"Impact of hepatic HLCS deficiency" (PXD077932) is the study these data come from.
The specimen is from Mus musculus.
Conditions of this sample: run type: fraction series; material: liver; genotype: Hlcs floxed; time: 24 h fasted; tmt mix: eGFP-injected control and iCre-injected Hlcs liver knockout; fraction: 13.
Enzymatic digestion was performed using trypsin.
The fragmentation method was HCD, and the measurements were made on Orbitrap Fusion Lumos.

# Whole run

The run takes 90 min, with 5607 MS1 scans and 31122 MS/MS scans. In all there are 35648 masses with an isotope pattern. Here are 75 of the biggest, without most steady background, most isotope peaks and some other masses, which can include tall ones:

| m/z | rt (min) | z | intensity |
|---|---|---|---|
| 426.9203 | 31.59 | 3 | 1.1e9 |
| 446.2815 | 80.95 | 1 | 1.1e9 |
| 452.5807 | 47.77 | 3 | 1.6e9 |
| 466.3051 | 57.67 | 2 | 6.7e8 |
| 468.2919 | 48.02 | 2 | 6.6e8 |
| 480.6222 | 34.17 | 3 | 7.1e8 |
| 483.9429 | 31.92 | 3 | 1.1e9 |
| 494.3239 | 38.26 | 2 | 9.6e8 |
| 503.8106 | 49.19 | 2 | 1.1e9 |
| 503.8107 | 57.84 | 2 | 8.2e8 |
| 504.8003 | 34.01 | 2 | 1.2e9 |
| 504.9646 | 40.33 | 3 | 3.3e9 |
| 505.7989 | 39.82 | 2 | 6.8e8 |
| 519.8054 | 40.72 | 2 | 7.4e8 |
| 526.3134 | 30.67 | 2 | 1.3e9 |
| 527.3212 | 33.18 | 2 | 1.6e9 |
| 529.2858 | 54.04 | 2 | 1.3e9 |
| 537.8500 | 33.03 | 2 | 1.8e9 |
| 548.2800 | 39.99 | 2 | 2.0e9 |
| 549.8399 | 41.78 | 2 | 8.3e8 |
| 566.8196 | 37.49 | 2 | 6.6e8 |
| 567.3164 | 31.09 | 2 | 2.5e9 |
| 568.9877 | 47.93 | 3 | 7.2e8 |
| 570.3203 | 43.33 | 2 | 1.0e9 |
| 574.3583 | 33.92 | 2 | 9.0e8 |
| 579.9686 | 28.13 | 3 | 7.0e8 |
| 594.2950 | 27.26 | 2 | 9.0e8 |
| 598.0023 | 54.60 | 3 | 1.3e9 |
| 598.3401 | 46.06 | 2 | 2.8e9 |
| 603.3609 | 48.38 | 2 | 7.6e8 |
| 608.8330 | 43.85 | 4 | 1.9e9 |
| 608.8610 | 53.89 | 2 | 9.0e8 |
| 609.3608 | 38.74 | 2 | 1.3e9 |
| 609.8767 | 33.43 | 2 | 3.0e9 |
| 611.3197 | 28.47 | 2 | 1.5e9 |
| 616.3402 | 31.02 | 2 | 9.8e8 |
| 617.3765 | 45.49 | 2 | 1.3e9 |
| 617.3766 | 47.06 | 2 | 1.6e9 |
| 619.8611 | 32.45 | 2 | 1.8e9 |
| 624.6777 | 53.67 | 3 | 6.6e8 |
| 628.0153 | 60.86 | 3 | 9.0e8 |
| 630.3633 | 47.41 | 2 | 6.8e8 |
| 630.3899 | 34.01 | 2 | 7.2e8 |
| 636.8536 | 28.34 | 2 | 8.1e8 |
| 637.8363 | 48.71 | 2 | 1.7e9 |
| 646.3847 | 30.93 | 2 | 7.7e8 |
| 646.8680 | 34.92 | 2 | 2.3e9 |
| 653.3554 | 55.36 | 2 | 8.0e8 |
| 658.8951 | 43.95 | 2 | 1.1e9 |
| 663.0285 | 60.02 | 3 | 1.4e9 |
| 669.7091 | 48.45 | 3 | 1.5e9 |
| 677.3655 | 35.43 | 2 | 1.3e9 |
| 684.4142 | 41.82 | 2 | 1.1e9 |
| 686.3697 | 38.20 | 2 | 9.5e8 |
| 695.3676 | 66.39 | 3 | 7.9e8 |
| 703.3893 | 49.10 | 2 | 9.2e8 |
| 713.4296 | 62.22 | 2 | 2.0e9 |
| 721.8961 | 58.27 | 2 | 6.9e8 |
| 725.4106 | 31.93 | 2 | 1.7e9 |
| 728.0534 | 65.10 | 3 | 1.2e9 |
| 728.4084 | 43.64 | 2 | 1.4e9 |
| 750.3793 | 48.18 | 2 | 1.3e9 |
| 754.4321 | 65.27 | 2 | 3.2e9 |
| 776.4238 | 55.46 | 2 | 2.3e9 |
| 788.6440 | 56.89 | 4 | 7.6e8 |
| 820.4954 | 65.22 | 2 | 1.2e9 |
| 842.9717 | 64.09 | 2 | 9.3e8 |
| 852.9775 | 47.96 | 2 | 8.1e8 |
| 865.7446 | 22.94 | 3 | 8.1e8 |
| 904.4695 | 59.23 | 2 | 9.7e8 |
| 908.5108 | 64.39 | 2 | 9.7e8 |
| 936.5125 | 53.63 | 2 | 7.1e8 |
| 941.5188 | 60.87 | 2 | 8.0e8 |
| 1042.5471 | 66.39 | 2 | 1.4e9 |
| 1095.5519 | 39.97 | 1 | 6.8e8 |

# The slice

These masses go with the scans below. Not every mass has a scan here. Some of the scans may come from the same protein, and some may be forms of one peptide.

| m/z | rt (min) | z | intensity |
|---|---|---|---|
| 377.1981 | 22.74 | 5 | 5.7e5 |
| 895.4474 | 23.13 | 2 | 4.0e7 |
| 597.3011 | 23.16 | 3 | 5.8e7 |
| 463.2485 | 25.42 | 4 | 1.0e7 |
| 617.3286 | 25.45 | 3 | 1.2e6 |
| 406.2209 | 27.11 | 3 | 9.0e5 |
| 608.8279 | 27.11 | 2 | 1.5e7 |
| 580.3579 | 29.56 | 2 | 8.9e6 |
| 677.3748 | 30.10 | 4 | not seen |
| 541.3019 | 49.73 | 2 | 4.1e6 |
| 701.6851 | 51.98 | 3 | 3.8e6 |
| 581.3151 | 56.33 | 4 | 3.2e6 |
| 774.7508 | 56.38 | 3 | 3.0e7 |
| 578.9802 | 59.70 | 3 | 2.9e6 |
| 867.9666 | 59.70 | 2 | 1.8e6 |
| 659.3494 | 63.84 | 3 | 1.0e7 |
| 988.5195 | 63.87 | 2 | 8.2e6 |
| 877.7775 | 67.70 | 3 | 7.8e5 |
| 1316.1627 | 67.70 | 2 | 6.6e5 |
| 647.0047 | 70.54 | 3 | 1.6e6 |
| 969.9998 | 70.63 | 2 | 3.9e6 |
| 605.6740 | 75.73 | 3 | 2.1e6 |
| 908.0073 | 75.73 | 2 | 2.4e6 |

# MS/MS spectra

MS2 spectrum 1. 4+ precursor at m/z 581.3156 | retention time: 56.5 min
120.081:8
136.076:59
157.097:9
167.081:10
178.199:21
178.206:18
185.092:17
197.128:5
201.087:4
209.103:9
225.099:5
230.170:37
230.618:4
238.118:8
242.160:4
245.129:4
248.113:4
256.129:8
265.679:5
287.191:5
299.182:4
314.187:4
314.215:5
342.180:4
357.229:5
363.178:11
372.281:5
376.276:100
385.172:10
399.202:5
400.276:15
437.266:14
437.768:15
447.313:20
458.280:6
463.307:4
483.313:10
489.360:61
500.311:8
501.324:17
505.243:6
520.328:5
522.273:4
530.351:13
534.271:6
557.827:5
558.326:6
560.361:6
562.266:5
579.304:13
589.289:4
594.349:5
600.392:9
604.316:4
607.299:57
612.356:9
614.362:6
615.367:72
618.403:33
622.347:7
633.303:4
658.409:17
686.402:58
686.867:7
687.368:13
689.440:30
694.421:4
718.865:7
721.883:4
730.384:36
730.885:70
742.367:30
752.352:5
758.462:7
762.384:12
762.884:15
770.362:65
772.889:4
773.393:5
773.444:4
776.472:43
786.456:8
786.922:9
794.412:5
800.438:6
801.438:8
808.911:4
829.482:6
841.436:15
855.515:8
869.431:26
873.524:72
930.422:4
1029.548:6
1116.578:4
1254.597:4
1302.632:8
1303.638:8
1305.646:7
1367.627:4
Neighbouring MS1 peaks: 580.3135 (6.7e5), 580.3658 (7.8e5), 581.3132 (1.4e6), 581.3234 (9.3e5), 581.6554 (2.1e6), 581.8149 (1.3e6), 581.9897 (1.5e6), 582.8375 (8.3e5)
Plausible peptides:
* (+229.16)-GITNALSEEDREALM(+15.99)AK(+229.16): confident, 99%
From: Bifunctional glutamate/proline--tRNA ligase (Eprs1, Q8CGC7)
Peak assignments: 230.170 (intact tag), 287.191 (b1+), 372.281 (a2+), 376.276 (y1+), 400.276 (b2+), 447.313 (y2+), 483.313 (b3-H2O+), 501.324 (b3+), 530.351 (y3-CH4SO+), 594.349 (y3+), 615.367 (b4+), 658.409 (a5+), 686.402 (b5+), 686.867 (y10-CH4SO++), 718.865 (y10++), 730.384 (y11-CH4SO++), 762.384 (y11++), 762.884 (y11++ isotope), 772.889 (b12++), 773.393 (b12++ isotope)

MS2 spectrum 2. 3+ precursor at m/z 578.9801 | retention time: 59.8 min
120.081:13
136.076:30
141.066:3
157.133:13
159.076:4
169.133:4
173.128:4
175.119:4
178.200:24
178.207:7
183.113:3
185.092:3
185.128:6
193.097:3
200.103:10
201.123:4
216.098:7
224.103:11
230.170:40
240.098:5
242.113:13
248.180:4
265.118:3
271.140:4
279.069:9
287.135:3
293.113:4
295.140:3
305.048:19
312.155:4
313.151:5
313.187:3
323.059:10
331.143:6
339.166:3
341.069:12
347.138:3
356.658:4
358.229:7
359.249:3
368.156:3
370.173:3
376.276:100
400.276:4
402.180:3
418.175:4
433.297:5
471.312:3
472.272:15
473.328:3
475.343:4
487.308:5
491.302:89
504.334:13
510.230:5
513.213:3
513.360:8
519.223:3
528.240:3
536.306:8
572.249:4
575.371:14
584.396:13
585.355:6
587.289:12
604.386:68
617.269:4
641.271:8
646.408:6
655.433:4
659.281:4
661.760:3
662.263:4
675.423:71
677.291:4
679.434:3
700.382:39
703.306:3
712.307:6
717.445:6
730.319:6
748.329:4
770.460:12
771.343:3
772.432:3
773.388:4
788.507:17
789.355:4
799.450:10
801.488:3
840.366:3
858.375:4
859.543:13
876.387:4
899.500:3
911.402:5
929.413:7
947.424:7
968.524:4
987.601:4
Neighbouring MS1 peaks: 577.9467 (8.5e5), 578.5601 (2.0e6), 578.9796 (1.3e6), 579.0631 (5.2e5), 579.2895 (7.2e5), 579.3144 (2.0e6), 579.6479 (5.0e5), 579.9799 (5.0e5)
Plausible peptides:
* GTTASQMAQALALDK(+229.16): confident, 99%
From: Serpin B6 (Serpinb6, Q60854)
Peak assignments: 141.066 (b2-H2O+), 157.133 (AL-CO internal), 159.076 (b2+), 185.128 (AL internal), 200.103 (AQ internal), 216.098 (SQ internal), 230.170 (intact tag), 242.113 (b3-H2O+), 271.140 (AQA internal), 287.135 (ASQ internal), 313.151 (b4-H2O+), 313.187 (QAL internal), 331.143 (QMA internal), 347.138 (SQM internal), 359.249 (y1-NH3+), 376.276 (y1+), 402.180 (MAQA internal), 418.175 (ASQM internal), 491.302 (y2+), 528.240 (b6-H2O+), 604.386 (y3+), 659.281 (b7-H2O+), 675.423 (y4+), 677.291 (b7+), 730.319 (b8-H2O+), 748.329 (b8+), 788.507 (y5+), 858.375 (b9-H2O+), 859.543 (y6+), 876.387 (b9+), 929.413 (b10-H2O+), 947.424 (b10+), 987.601 (y7+)

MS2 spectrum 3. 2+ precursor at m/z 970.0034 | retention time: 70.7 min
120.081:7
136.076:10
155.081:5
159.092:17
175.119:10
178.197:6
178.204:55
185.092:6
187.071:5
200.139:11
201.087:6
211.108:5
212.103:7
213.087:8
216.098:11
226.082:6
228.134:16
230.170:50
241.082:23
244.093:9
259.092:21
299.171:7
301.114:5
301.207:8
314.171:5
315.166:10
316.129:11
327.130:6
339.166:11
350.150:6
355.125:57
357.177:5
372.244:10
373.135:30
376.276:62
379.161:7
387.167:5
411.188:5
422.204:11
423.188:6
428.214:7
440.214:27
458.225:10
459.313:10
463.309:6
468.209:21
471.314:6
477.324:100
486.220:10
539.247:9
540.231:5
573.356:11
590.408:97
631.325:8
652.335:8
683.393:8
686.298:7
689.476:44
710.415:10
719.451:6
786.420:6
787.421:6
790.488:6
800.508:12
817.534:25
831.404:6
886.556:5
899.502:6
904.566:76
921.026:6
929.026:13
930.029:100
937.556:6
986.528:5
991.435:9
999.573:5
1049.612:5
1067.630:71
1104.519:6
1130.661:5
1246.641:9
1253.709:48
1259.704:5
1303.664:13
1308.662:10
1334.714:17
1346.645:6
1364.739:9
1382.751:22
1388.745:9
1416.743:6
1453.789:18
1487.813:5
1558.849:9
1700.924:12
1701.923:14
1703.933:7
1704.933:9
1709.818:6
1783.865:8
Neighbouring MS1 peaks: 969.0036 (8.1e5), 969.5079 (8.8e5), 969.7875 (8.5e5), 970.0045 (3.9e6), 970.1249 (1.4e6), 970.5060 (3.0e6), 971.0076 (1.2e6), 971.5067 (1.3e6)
Plausible peptides:
* EENLAEWYSQVITK(+229.16): confident, 99%
From: Bifunctional glutamate/proline--tRNA ligase (Eprs1, Q8CGC7)
Peak assignments: 136.076 (imm(Y)), 159.092 (imm(W)), 200.139 (NL-CO internal), 201.087 (AE internal), 216.098 (SQ internal), 226.082 (EN-H2O internal), 228.134 (NL internal), 230.170 (intact tag), 241.082 (b2-H2O+), 244.093 (EN internal), 259.092 (b2+), 299.171 (NLA internal), 314.171 (LAE internal), 315.166 (SQV internal), 316.129 (EW internal), 339.166 (ENL-H2O internal), 350.150 (WY internal), 355.125 (b3-H2O+), 357.177 (ENL internal), 373.135 (b3+), 376.276 (y1+), 379.161 (YSQ internal), 387.167 (AEW internal), 428.214 (ENLA internal), 458.225 (a4+), 459.313 (y2-H2O+), 468.209 (b4-H2O+), 477.324 (y2+), 486.220 (b4+), 539.247 (b5-H2O+), 540.231 (b5-NH3+), 590.408 (y3+), 686.298 (b6+), 689.476 (y4+), 800.508 (y5-NH3+), 817.534 (y5+), 886.556 (y6-H2O+), 904.566 (y6+), 1049.612 (y7-H2O+), 1067.630 (y7+), 1253.709 (y8+), 1364.739 (y9-H2O+), 1382.751 (y9+), 1453.789 (y10+)

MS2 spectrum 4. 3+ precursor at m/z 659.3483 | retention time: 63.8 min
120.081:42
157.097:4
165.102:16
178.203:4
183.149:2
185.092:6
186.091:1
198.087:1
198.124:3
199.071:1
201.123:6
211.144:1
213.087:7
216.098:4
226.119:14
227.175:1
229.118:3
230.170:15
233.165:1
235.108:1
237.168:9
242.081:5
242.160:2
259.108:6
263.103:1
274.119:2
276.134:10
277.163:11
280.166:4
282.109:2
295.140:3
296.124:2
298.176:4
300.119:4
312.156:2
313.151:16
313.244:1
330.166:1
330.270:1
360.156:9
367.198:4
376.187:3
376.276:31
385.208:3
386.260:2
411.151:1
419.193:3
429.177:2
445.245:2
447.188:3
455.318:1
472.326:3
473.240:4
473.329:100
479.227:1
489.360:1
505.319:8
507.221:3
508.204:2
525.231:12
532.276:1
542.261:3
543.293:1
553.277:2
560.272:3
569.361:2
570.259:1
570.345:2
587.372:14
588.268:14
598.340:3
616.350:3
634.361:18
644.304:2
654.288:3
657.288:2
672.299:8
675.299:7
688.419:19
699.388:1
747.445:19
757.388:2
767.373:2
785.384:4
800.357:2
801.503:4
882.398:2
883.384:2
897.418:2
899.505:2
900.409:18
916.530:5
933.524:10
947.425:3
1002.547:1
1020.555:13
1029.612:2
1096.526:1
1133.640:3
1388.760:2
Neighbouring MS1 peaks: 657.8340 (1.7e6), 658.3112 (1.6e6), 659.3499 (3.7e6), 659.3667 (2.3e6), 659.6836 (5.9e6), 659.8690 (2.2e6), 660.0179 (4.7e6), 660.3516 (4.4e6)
Plausible peptides:
* FQPQSPDFLDITNPK(+229.16): confident, 99%
From: Ubiquitin recognition factor in ER-associated degradation protein 1 (Ufd1, P70362)
Peak assignments: 120.081 (imm(F)), 157.097 (SP-CO internal), 185.092 (SP internal), 198.087 (QS-H2O internal), 198.124 (QP-CO internal), 201.123 (LD-CO internal), 213.087 (PD internal), 216.098 (QS internal), 226.119 (QP internal), 229.118 (LD internal), 230.170 (intact tag), 235.108 (DF-CO internal), 237.168 (y2++), 259.108 (b2-NH3+), 263.103 (DF internal), 276.134 (b2+), 282.109 (SPD-H2O internal), 295.140 (PQS-H2O internal), 300.119 (SPD internal), 312.156 (DIT-H2O internal), 313.151 (PQS internal), 330.166 (DIT internal), 360.156 (PDF internal), 376.187 (DFL internal), 376.276 (y1+), 447.188 (SPDF internal), 455.318 (y2-H2O+), 473.240 (PDFL internal), 473.329 (y2+), 525.231 (PQSPD internal), 569.361 (y3-H2O+), 570.345 (y3-NH3+), 587.372 (y3+), 588.268 (PDFLD internal), 672.299 (PQSPDF internal), 688.419 (y4+), 800.357 (b7+), 801.503 (y5+), 899.505 (y6-NH3+), 916.530 (y6+), 947.425 (b8+), 1029.612 (y7+), 1388.760 (y10+)

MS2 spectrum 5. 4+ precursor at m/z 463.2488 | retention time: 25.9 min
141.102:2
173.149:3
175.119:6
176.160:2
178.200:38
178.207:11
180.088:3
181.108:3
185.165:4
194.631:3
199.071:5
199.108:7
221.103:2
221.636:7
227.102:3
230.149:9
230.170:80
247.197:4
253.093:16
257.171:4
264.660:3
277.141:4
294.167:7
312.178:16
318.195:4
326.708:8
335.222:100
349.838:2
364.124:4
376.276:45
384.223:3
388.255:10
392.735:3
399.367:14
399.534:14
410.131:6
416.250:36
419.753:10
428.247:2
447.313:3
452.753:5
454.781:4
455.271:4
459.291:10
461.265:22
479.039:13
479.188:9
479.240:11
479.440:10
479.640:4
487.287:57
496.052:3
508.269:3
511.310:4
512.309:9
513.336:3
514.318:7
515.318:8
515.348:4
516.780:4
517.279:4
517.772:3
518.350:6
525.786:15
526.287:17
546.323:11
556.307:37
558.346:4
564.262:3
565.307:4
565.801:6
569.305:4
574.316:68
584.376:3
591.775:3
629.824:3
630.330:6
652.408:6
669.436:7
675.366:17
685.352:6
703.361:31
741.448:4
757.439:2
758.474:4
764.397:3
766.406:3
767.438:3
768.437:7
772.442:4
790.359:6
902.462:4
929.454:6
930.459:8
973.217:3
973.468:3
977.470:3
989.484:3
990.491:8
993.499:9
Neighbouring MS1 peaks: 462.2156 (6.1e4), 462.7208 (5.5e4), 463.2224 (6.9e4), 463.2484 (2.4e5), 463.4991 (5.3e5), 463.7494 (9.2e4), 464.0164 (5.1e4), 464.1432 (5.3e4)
Plausible peptides:
* (+229.16)-WASEPEHDHRK(+229.16): confident, 99%
From: Cytochrome c1, heme protein, mitochondrial (Cyc1, Q9D0M3)
Peak assignments: 199.108 (EP-CO internal), 227.102 (EP internal), 230.170 (intact tag), 253.093 (HD internal), 294.167 (HR internal), 326.708 (y3-NH3++), 335.222 (y3++), 376.276 (y1+), 384.223 (y4-NH3++), 388.255 (a1+), 392.735 (y4++), 416.250 (b1+), 452.753 (y5-NH3++), 459.291 (a2+), 461.265 (y5++), 479.188 (PEHD internal), 487.287 (b2+), 515.348 (y2-NH3+), 516.780 (y6-H2O++), 517.279 (y6-H2O++ isotope), 525.786 (y6++), 526.287 (y6++ isotope), 546.323 (a3+), 556.307 (b3-H2O+), 565.307 (y7-H2O++), 565.801 (y7-NH3++), 574.316 (b3+), 629.824 (y8-H2O++), 652.408 (y3-NH3+), 669.436 (y3+), 675.366 (a4+), 685.352 (b4-H2O+), 703.361 (b4+), 767.438 (y4-NH3+), 929.454 (b6+)

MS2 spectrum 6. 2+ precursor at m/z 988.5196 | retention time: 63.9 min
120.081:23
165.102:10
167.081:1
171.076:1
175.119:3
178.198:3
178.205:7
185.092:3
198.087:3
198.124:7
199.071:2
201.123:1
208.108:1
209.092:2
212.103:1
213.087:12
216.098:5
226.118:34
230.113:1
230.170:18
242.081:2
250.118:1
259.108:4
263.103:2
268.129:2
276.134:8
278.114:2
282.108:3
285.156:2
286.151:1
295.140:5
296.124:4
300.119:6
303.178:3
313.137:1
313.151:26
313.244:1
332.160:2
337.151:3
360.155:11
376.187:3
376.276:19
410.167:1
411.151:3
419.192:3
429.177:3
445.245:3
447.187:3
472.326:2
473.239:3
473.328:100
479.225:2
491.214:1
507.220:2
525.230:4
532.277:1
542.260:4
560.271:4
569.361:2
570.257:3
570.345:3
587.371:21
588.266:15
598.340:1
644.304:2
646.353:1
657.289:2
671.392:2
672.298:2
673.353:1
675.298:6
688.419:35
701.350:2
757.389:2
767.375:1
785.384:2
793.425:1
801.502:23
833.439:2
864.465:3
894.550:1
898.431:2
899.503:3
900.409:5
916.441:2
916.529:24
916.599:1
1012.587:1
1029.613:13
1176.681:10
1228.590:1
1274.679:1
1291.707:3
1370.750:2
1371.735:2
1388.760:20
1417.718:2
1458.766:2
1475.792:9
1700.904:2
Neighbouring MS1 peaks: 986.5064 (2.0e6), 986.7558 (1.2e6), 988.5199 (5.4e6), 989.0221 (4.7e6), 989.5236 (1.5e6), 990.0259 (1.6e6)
The same neutral mass as scan 4, at another charge and at about the same time. The peaks in common include scan 4's y1+, y2+, y3+, y4+, y5+, y6+, y7+ and y10+.
Plausible peptides:
* FQPQSPDFLDITNPK(+229.16): confident, 99%
From: Ubiquitin recognition factor in ER-associated degradation protein 1 (Ufd1, P70362)
Peak assignments: 120.081 (imm(F)), 167.081 (SP-H2O internal), 185.092 (SP internal), 198.087 (QS-H2O internal), 198.124 (QP-CO internal), 212.103 (NP internal), 213.087 (PD internal), 216.098 (QS internal), 226.118 (QP internal), 230.170 (intact tag), 259.108 (b2-NH3+), 263.103 (DF internal), 276.134 (b2+), 282.108 (SPD-H2O internal), 295.140 (PQS-H2O internal), 300.119 (SPD internal), 313.151 (PQS internal), 360.155 (PDF internal), 376.187 (DFL internal), 376.276 (y1+), 447.187 (SPDF internal), 473.239 (PDFL internal), 473.328 (y2+), 491.214 (DFLD internal), 525.230 (PQSPD internal), 569.361 (y3-H2O+), 570.345 (y3-NH3+), 587.371 (y3+), 588.266 (PDFLD internal), 646.353 (y9++), 671.392 (y4-NH3+), 672.298 (PQSPDF internal), 688.419 (y4+), 701.350 (PDFLDI internal), 793.425 (y12-H2O++), 801.502 (y5+), 899.503 (y6-NH3+), 916.529 (y6+), 1012.587 (y7-NH3+), 1029.613 (y7+), 1176.681 (y8+), 1274.679 (y9-NH3+), 1291.707 (y9+), 1370.750 (y10-H2O+), 1371.735 (y10-NH3+), 1388.760 (y10+), 1458.766 (y11-NH3+), 1475.792 (y11+), 1700.904 (y13+)

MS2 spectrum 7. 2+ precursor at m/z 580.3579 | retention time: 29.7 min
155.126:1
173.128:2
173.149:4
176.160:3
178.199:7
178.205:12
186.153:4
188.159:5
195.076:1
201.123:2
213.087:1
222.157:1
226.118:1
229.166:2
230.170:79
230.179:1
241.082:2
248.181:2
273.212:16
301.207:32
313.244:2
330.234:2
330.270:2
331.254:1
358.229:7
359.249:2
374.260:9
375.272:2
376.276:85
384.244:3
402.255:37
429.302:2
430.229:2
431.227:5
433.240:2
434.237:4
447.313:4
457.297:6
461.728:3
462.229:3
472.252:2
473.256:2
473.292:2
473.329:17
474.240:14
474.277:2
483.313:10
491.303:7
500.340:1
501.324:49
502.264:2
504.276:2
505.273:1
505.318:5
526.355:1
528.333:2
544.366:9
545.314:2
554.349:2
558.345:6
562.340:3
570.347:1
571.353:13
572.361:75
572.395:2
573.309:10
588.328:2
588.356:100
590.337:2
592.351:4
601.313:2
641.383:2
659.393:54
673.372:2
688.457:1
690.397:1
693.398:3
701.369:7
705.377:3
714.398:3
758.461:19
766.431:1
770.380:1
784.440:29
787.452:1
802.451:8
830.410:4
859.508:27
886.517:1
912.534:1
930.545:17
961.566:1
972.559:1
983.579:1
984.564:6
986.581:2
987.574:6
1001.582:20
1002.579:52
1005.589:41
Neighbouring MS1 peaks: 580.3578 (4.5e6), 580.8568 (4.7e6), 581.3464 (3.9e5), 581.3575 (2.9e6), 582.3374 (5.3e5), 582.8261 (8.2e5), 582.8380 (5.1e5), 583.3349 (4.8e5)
Plausible peptides:
* (+229.16)-ATVAPDK(+229.16): confident, 99%
From: Bifunctional glutamate/proline--tRNA ligase (Eprs1, Q8CGC7)
Peak assignments: 173.128 (TV-CO internal), 201.123 (TV internal), 213.087 (PD internal), 230.170 (intact tag), 273.212 (a1+), 301.207 (b1+), 359.249 (y1-NH3+), 374.260 (a2+), 376.276 (y1+), 384.244 (b2-H2O+), 402.255 (b2+), 473.292 (y2-H2O+), 473.329 (a3+), 474.277 (y2-NH3+), 483.313 (b3-H2O+), 491.303 (y2+), 501.324 (b3+), 544.366 (a4+), 554.349 (b4-H2O+), 570.347 (y3-H2O+), 571.353 (p-H2O++), 572.361 (b4+), 588.356 (y3+), 641.383 (y4-H2O+), 659.393 (y4+), 758.461 (y5+), 766.431 (b6-H2O+), 784.440 (b6+), 859.508 (y6+)

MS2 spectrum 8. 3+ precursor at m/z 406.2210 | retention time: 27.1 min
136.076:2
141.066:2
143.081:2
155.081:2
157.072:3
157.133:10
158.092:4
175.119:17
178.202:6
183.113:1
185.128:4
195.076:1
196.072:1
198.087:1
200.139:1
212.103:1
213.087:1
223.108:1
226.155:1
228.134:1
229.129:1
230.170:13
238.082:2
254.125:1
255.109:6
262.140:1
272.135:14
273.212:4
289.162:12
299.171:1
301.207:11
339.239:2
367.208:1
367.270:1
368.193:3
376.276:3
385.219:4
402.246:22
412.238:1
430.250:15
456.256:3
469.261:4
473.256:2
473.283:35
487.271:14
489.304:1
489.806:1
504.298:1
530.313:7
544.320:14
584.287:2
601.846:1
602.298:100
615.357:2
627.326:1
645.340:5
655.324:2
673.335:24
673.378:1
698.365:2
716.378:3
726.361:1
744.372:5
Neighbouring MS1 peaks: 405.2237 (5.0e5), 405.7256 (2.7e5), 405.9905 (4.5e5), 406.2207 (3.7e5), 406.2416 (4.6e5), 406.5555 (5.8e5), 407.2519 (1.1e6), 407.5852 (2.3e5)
Plausible peptides:
* (+229.16)-AEGDAAALNR: confident, 99%
From: Tropomyosin alpha-4 chain (Tpm4, Q6IRU2)
Peak assignments: 143.081 (AA internal), 157.133 (AL-CO internal), 158.092 (y1-NH3+), 175.119 (y1+), 185.128 (AL internal), 200.139 (LN-CO internal), 228.134 (LN internal), 230.170 (intact tag), 272.135 (y2-NH3+), 273.212 (a1+), 289.162 (y2+), 299.171 (ALN internal), 301.207 (b1+), 385.219 (y3-NH3+), 402.246 (y3+), 412.238 (b2-H2O+), 430.250 (b2+), 456.256 (y4-NH3+), 469.261 (b3-H2O+), 473.283 (y4+), 487.271 (b3+), 544.320 (y5+), 584.287 (b4-H2O+), 602.298 (b4+), 615.357 (y6+), 645.340 (a5+), 655.324 (b5-H2O+), 673.335 (b5+), 716.378 (a6+), 726.361 (b6-H2O+), 744.372 (b6+)

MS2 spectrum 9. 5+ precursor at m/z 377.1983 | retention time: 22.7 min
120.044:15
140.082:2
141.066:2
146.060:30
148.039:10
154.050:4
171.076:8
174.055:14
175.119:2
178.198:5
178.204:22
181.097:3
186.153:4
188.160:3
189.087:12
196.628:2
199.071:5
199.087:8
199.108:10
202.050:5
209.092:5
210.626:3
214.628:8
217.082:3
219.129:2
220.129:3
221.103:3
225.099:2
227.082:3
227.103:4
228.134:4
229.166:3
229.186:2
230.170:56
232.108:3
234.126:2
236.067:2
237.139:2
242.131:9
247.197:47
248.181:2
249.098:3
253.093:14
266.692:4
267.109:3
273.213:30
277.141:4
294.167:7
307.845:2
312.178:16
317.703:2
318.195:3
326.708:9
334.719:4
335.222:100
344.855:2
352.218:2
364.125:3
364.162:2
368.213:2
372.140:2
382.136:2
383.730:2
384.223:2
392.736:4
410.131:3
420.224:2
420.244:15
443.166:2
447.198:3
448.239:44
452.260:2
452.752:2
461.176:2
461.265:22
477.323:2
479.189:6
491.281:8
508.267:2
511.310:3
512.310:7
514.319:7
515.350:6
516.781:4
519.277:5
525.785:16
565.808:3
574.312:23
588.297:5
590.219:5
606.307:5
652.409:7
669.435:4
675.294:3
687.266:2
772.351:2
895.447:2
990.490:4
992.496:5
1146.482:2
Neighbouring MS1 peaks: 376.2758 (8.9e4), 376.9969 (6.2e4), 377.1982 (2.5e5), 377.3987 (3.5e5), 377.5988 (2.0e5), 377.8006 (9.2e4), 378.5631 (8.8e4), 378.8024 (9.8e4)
Compared with scan 5, the neutral mass is about 31.99 Da heavier. Recurring here: scan 5's y3+, y3++, y4++, y5++ and y6++. Moved by the same mass: that scan's b1+ to 448.239, b2+ to 519.277, b3+ to 606.307.
Plausible peptides:
* (+229.16)-W(+31.99)ASEPEHDHRK(+229.16): fairly confident, 90%
From: Cytochrome c1, heme protein, mitochondrial (Cyc1, Q9D0M3)
Peak assignments: 230.170 (intact tag), 266.692 (y2++), 307.845 (y5+++), 326.708 (y3-NH3++), 335.222 (y3++), 364.125 (EHD-H2O internal), 364.162 (PEH internal), 382.136 (EHD internal), 383.730 (y4-H2O++), 384.223 (y4-NH3++), 392.736 (y4++), 420.244 (a1+), 448.239 (b1+), 452.260 (y5-H2O++), 452.752 (y5-NH3++), 461.265 (y5++), 479.189 (PEHD internal), 491.281 (a2+), 515.350 (y2-NH3+), 516.781 (y6-H2O++), 519.277 (b2+), 525.785 (y6++), 574.312 (y7++), 588.297 (b3-H2O+), 606.307 (b3+), 652.409 (y3-NH3+), 669.435 (y3+), 772.351 (PEHDHR internal)

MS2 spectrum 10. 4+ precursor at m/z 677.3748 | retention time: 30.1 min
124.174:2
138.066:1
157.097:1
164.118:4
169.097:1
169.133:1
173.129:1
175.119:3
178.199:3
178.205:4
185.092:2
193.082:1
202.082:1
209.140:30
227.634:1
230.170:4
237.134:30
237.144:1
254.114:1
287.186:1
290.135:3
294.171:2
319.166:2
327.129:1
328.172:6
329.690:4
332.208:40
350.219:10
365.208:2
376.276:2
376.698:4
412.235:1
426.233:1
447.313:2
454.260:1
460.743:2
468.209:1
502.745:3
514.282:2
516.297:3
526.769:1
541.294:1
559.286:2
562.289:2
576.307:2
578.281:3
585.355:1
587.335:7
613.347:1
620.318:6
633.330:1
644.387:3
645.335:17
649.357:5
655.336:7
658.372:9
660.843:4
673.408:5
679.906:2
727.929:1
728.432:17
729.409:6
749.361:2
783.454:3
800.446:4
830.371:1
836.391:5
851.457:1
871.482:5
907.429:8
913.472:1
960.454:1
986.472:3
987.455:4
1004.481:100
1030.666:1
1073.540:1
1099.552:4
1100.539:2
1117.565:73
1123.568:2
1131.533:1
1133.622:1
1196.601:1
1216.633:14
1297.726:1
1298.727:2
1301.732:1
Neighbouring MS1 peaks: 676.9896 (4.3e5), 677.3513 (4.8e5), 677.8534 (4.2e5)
Plausible peptides:
* (+229.16)-SHSNPVSNAQPAGAEK(+229.16)PEAK(+229.16): fairly confident, 90%
From: Bifunctional glutamate/proline--tRNA ligase (Eprs1, Q8CGC7)
Peak assignments: 227.634 (b2++), 230.170 (intact tag), 319.166 (b4-H2O++), 328.172 (b4++), 376.276 (y1+), 376.698 (b5++), 426.233 (b6++), 447.313 (y2+), 454.260 (b2+), 460.743 (b7-H2O++), 526.769 (b8++), 541.294 (b3+), 562.289 (b9++), 644.387 (y8++), 655.336 (b4+), 673.408 (y4+), 679.906 (y9++), 728.432 (y10++), 783.454 (y11-H2O++), 851.457 (b6+), 1030.666 (y5+), 1123.568 (b9+)

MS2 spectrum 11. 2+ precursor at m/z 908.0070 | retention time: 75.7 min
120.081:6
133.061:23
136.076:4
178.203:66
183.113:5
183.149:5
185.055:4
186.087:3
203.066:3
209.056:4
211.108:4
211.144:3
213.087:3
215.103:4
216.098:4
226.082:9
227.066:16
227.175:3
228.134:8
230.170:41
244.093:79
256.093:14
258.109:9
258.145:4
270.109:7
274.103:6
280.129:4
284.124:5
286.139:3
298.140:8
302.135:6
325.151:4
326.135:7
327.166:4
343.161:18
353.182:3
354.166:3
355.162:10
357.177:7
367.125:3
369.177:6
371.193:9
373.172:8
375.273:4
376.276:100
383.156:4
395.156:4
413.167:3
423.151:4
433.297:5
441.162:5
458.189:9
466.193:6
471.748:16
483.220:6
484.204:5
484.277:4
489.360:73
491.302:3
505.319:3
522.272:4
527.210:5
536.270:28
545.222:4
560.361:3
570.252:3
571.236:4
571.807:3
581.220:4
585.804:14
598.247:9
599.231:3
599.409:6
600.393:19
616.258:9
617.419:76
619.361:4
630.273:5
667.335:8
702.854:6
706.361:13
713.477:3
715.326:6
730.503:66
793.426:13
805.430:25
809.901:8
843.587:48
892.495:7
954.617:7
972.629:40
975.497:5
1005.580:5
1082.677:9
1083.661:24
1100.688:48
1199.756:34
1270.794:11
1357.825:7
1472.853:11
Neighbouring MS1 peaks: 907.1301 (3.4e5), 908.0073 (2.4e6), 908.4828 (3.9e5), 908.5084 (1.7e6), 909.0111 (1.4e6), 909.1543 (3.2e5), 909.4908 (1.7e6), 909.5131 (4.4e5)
Plausible peptides:
* DQVDSAVQELLQLK(+229.16): confident, 99%
From: Bifunctional glutamate/proline--tRNA ligase (Eprs1, Q8CGC7)
Peak assignments: 185.055 (DS-H2O internal), 203.066 (DS internal), 215.103 (VD internal), 216.098 (a2+), 226.082 (b2-H2O+), 227.066 (b2-NH3+), 227.175 (LL internal), 228.134 (QV internal), 230.170 (intact tag), 244.093 (b2+), 256.093 (DSA-H2O internal), 258.109 (QE internal), 258.145 (SAV internal), 274.103 (DSA internal), 284.124 (VDS-H2O internal), 302.135 (VDS internal), 325.151 (b3-H2O+), 326.135 (b3-NH3+), 343.161 (b3+), 353.182 (QEL-H2O internal), 357.177 (VQE internal), 371.193 (QEL internal), 373.172 (VDSA internal), 376.276 (y1+), 441.162 (b4-NH3+), 458.189 (b4+), 484.277 (QELL internal), 489.360 (y2+), 527.210 (b5-H2O+), 545.222 (b5+), 598.247 (b6-H2O+), 599.231 (b6-NH3+), 599.409 (y3-H2O+), 616.258 (b6+), 617.419 (y3+), 713.477 (y4-NH3+), 715.326 (b7+), 730.503 (y4+), 843.587 (y5+), 954.617 (y6-H2O+), 972.629 (y6+), 1082.677 (y7-H2O+), 1083.661 (y7-NH3+), 1100.688 (y7+), 1199.756 (y8+), 1270.794 (y9+), 1357.825 (y10+), 1472.853 (y11+)

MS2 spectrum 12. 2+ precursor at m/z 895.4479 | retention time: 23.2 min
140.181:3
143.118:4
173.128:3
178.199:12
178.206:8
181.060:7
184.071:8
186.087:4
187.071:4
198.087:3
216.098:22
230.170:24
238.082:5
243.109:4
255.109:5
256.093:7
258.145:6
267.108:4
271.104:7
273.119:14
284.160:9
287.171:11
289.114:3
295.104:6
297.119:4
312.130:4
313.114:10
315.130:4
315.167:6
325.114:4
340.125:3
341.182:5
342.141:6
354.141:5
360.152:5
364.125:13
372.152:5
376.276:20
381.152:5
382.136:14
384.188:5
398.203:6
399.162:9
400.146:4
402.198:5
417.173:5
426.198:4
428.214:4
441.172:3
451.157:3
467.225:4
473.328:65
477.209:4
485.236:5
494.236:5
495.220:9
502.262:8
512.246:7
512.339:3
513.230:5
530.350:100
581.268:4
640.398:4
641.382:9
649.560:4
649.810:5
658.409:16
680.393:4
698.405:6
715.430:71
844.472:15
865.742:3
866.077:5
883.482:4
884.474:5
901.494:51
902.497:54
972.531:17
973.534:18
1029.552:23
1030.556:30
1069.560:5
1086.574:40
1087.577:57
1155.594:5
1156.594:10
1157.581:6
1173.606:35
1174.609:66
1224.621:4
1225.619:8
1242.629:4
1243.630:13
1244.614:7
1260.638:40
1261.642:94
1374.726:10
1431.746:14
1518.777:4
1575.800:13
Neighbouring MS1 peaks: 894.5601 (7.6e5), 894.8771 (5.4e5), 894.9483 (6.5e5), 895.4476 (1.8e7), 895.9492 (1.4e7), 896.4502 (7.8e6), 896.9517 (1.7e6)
Plausible peptides:
* SQGSGLSSGGAGEGQGPK(+229.16): confident, 99%
From: Bifunctional glutamate/proline--tRNA ligase (Eprs1, Q8CGC7)
Peak assignments: 186.087 (QG internal), 187.071 (GE internal), 198.087 (b2-H2O+), 216.098 (b2+), 230.170 (intact tag), 243.109 (GQG internal), 255.109 (b3-H2O+), 256.093 (b3-NH3+), 258.145 (SGL internal), 273.119 (b3+), 289.114 (SSGG internal), 297.119 (EGQ-H2O internal), 315.130 (EGQ internal), 315.167 (GSGL internal), 342.141 (b4-H2O+), 360.152 (b4+), 372.152 (GEGQ internal), 376.276 (y1+), 399.162 (b5-H2O+), 400.146 (b5-NH3+), 417.173 (b5+), 473.328 (y2+), 512.246 (b6-H2O+), 512.339 (y3-H2O+), 513.230 (b6-NH3+), 530.350 (y3+), 640.398 (y4-H2O+), 641.382 (y4-NH3+), 658.409 (y4+), 698.405 (y5-NH3+), 715.430 (y5+), 844.472 (y6+), 883.482 (y7-H2O+), 884.474 (y7-NH3+), 901.494 (y7+), 902.497 (y7+ isotope), 972.531 (y8+), 973.534 (y8+ isotope), 1029.552 (y9+), 1086.574 (y10+), 1155.594 (y11-H2O+), 1173.606 (y11+), 1242.629 (y12-H2O+), 1260.638 (y12+)

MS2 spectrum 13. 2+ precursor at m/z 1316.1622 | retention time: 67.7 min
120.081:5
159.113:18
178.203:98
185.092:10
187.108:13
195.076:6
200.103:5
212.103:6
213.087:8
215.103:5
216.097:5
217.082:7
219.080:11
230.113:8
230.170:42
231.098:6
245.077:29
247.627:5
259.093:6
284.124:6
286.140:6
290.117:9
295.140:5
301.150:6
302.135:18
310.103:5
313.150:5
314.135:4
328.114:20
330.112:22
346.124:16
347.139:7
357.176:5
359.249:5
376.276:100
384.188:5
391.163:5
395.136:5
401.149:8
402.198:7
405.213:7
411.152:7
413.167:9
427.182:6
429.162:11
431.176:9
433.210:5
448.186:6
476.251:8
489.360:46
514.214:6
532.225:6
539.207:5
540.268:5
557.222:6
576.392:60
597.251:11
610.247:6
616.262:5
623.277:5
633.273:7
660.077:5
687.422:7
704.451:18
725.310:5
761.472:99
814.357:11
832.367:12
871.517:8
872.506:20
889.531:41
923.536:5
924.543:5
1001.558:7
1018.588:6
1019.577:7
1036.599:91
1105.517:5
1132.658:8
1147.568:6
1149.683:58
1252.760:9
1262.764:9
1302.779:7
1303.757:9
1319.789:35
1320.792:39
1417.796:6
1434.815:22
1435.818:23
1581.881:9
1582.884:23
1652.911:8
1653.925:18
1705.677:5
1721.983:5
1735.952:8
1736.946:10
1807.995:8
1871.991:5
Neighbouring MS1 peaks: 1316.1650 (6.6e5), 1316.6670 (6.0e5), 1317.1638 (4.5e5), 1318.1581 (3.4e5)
Plausible peptides:
* SVDETTQAM(+15.99)AFDGIIFQGQSLK(+229.16): confident, 99%
From: Splicing factor U2AF 65 kDa subunit (U2af2, P26369)
Peak assignments: 120.081 (imm(F)), 159.113 (a2+), 187.108 (b2+), 200.103 (QA internal), 212.103 (TQ-H2O internal), 213.087 (ET-H2O internal), 215.103 (VD internal), 216.097 (QS internal), 217.082 (DE-CO internal), 219.080 (AM(+15.99) internal), 230.113 (TQ internal), 230.170 (intact tag), 231.098 (ET internal), 245.077 (DE internal), 284.124 (b3-H2O+), 286.140 (DGI internal), 290.117 (AM(+15.99)A internal), 301.150 (TQA internal), 302.135 (b3+), 328.114 (DET-H2O internal), 346.124 (DET internal), 347.139 (QAM(+15.99) internal), 359.249 (y1-NH3+), 376.276 (y1+), 391.163 (AFDG internal), 402.198 (TTQA internal), 413.167 (b4-H2O+), 431.176 (b4+), 433.210 (FDGI internal), 448.186 (TQAM(+15.99) internal), 489.360 (y2+), 514.214 (b5-H2O+), 532.225 (b5+), 576.392 (y3+), 633.273 (b6+), 687.422 (y4-NH3+), 704.451 (y4+), 761.472 (y5+), 814.357 (b8-H2O+), 832.367 (b8+), 871.517 (y6-H2O+), 872.506 (y6-NH3+), 889.531 (y6+), 1018.588 (y7-H2O+), 1019.577 (y7-NH3+), 1036.599 (y7+), 1132.658 (y8-NH3+), 1149.683 (y8+), 1262.764 (y9+), 1319.789 (y10+), 1320.792 (y10+ isotope), 1417.796 (y11-NH3+), 1434.815 (y11+), 1435.818 (y11+ isotope), 1581.881 (y12+), 1652.911 (y13+), 1735.952 (y14-CH4SO+), 1736.946 (y14-CH4SO+ isotope)

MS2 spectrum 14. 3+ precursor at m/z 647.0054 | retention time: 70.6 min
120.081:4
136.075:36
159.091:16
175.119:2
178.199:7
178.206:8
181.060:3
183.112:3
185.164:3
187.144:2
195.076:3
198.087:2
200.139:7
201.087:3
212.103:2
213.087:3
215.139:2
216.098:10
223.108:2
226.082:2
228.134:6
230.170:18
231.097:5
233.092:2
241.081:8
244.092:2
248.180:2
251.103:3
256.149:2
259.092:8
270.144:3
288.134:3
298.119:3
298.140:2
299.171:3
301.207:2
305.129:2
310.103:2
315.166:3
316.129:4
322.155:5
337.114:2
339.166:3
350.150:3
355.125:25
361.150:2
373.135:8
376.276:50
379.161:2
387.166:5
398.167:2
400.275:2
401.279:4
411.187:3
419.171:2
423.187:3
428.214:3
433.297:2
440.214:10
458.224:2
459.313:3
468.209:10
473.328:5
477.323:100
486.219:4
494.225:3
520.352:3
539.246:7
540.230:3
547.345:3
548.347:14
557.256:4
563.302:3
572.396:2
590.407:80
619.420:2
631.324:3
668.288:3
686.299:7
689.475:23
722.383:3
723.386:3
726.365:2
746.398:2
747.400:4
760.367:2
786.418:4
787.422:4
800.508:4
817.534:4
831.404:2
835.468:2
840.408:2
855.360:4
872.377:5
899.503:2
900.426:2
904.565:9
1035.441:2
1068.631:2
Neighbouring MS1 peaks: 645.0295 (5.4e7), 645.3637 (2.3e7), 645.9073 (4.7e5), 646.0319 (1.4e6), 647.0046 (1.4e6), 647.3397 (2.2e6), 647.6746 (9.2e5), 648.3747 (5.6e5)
The same neutral mass as scan 3, at another charge and at about the same time. Recurring here: scan 3's b4+, b6+, y1+, y2+, y3+, y4+, y5+ and y6+.
Plausible peptides:
* EENLAEWYSQVITK(+229.16): confident, 99%
From: Bifunctional glutamate/proline--tRNA ligase (Eprs1, Q8CGC7)
Peak assignments: 136.075 (imm(Y)), 159.091 (imm(W)), 187.144 (IT-CO internal), 198.087 (SQ-H2O internal), 200.139 (NL-CO internal), 201.087 (AE internal), 215.139 (IT internal), 216.098 (SQ internal), 223.108 (YS-CO internal), 226.082 (EN-H2O internal), 228.134 (NL internal), 230.170 (intact tag), 231.097 (a2+), 233.092 (YS-H2O internal), 241.081 (b2-H2O+), 244.092 (EN internal), 251.103 (YS internal), 259.092 (b2+), 288.134 (EW-CO internal), 298.119 (EW-H2O internal), 299.171 (NLA internal), 315.166 (SQV internal), 316.129 (EW internal), 322.155 (WY-CO internal), 350.150 (WY internal), 355.125 (b3-H2O+), 361.150 (YSQ-H2O internal), 373.135 (b3+), 376.276 (y1+), 379.161 (YSQ internal), 387.166 (AEW internal), 428.214 (ENLA internal), 458.224 (a4+), 459.313 (y2-H2O+), 468.209 (b4-H2O+), 477.323 (y2+), 486.219 (b4+), 539.246 (b5-H2O+), 540.230 (b5-NH3+), 557.256 (b5+), 572.396 (y3-H2O+), 590.407 (y3+), 668.288 (b6-H2O+), 686.299 (b6+), 689.475 (y4+), 800.508 (y5-NH3+), 817.534 (y5+), 872.377 (b7+), 904.565 (y6+), 1035.441 (b8+)

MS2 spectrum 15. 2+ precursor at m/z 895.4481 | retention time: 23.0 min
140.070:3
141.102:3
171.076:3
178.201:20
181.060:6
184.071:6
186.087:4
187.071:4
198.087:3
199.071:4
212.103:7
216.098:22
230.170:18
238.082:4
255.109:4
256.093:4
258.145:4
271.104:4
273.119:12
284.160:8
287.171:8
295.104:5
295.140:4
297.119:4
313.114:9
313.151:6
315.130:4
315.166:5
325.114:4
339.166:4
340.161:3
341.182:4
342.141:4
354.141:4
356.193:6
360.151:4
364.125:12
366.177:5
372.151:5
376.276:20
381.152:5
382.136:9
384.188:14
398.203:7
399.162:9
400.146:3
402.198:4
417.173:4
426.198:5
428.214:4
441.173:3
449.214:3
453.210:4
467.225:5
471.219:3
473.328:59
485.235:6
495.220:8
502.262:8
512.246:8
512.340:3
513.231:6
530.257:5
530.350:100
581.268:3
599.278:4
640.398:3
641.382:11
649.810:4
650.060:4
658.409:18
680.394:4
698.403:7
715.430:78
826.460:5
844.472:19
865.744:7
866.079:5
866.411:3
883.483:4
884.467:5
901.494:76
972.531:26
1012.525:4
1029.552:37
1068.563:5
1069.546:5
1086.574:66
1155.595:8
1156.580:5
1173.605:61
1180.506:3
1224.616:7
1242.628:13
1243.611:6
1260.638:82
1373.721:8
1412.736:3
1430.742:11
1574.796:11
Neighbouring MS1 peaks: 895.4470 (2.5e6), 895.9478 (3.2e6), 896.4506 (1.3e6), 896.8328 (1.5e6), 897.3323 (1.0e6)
Same precursor as scan 12 and at about the same time. The peaks in common include scan 12's y5+, y6+, y7+, y8+, y9+, y10+, y11+ and y12+.
Plausible peptides:
* SQGSGLSSGGAGEGQGPK(+229.16): confident, 99%
From: Bifunctional glutamate/proline--tRNA ligase (Eprs1, Q8CGC7)
Peak assignments: 186.087 (QG internal), 187.071 (GE internal), 198.087 (b2-H2O+), 199.071 (b2-NH3+), 216.098 (b2+), 230.170 (intact tag), 255.109 (b3-H2O+), 256.093 (b3-NH3+), 258.145 (SGL internal), 273.119 (b3+), 297.119 (EGQ-H2O internal), 315.130 (EGQ internal), 315.166 (GSGL internal), 340.161 (GQGP internal), 342.141 (b4-H2O+), 360.151 (b4+), 372.151 (GEGQ internal), 376.276 (y1+), 399.162 (b5-H2O+), 400.146 (b5-NH3+), 417.173 (b5+), 473.328 (y2+), 502.262 (a6+), 512.246 (b6-H2O+), 512.340 (y3-H2O+), 513.231 (b6-NH3+), 530.257 (b6+), 530.350 (y3+), 599.278 (b7-H2O+), 640.398 (y4-H2O+), 641.382 (y4-NH3+), 658.409 (y4+), 698.403 (y5-NH3+), 715.430 (y5+), 826.460 (y6-H2O+), 844.472 (y6+), 883.483 (y7-H2O+), 884.467 (y7-NH3+), 901.494 (y7+), 972.531 (y8+), 1012.525 (y9-NH3+), 1029.552 (y9+), 1068.563 (y10-H2O+), 1069.546 (y10-NH3+), 1086.574 (y10+), 1155.595 (y11-H2O+), 1156.580 (y11-NH3+), 1173.605 (y11+), 1242.628 (y12-H2O+), 1243.611 (y12-NH3+), 1260.638 (y12+), 1373.721 (y13+), 1412.736 (y14-H2O+), 1430.742 (y14+), 1574.796 (y16+)

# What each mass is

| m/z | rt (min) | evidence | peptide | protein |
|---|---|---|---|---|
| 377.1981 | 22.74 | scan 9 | (+229.16)-W(+31.99)ASEPEHDHRK(+229.16) | Cyc1 |
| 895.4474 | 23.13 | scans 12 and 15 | SQGSGLSSGGAGEGQGPK(+229.16) | Eprs1 |
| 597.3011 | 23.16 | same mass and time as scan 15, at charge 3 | SQGSGLSSGGAGEGQGPK(+229.16) | Eprs1 |
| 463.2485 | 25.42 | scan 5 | (+229.16)-WASEPEHDHRK(+229.16) | Cyc1 |
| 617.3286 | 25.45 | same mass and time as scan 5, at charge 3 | (+229.16)-WASEPEHDHRK(+229.16) | Cyc1 |
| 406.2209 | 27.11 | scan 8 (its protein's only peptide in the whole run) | (+229.16)-AEGDAAALNR | Tpm4 (rests on one peptide) |
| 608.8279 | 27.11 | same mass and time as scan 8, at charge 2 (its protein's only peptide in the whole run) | (+229.16)-AEGDAAALNR | Tpm4 (rests on one peptide) |
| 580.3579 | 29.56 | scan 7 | (+229.16)-ATVAPDK(+229.16) | Eprs1 |
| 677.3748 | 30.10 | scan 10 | (+229.16)-SHSNPVSNAQPAGAEK(+229.16)PEAK(+229.16) | Eprs1 |
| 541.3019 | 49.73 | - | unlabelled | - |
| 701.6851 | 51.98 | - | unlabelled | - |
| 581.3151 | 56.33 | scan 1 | (+229.16)-GITNALSEEDREALM(+15.99)AK(+229.16) | Eprs1 |
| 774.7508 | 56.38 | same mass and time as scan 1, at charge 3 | (+229.16)-GITNALSEEDREALM(+15.99)AK(+229.16) | Eprs1 |
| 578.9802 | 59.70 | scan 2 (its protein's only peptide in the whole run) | GTTASQMAQALALDK(+229.16) | Serpinb6 (rests on one peptide) |
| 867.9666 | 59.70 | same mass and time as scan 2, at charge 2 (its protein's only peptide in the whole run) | GTTASQMAQALALDK(+229.16) | Serpinb6 (rests on one peptide) |
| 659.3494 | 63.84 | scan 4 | FQPQSPDFLDITNPK(+229.16) | Ufd1 |
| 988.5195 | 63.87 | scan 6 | FQPQSPDFLDITNPK(+229.16) | Ufd1 |
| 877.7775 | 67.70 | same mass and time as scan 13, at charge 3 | SVDETTQAM(+15.99)AFDGIIFQGQSLK(+229.16) | U2af2 |
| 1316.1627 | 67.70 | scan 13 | SVDETTQAM(+15.99)AFDGIIFQGQSLK(+229.16) | U2af2 |
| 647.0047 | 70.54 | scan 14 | EENLAEWYSQVITK(+229.16) | Eprs1 |
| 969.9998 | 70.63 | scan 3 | EENLAEWYSQVITK(+229.16) | Eprs1 |
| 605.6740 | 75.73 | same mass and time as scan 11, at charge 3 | DQVDSAVQELLQLK(+229.16) | Eprs1 |
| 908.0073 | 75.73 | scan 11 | DQVDSAVQELLQLK(+229.16) | Eprs1 |

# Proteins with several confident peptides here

- Scans 1, 3, 7, 10, 11, 12, 14 and 15: 6 peptides of Bifunctional glutamate/proline--tRNA ligase (Eprs1, Q8CGC7). These scans cover residues 174-180, 883-902, 926-939, 992-1009, 1021-1034 and 1310-1326 of its 1512 residues.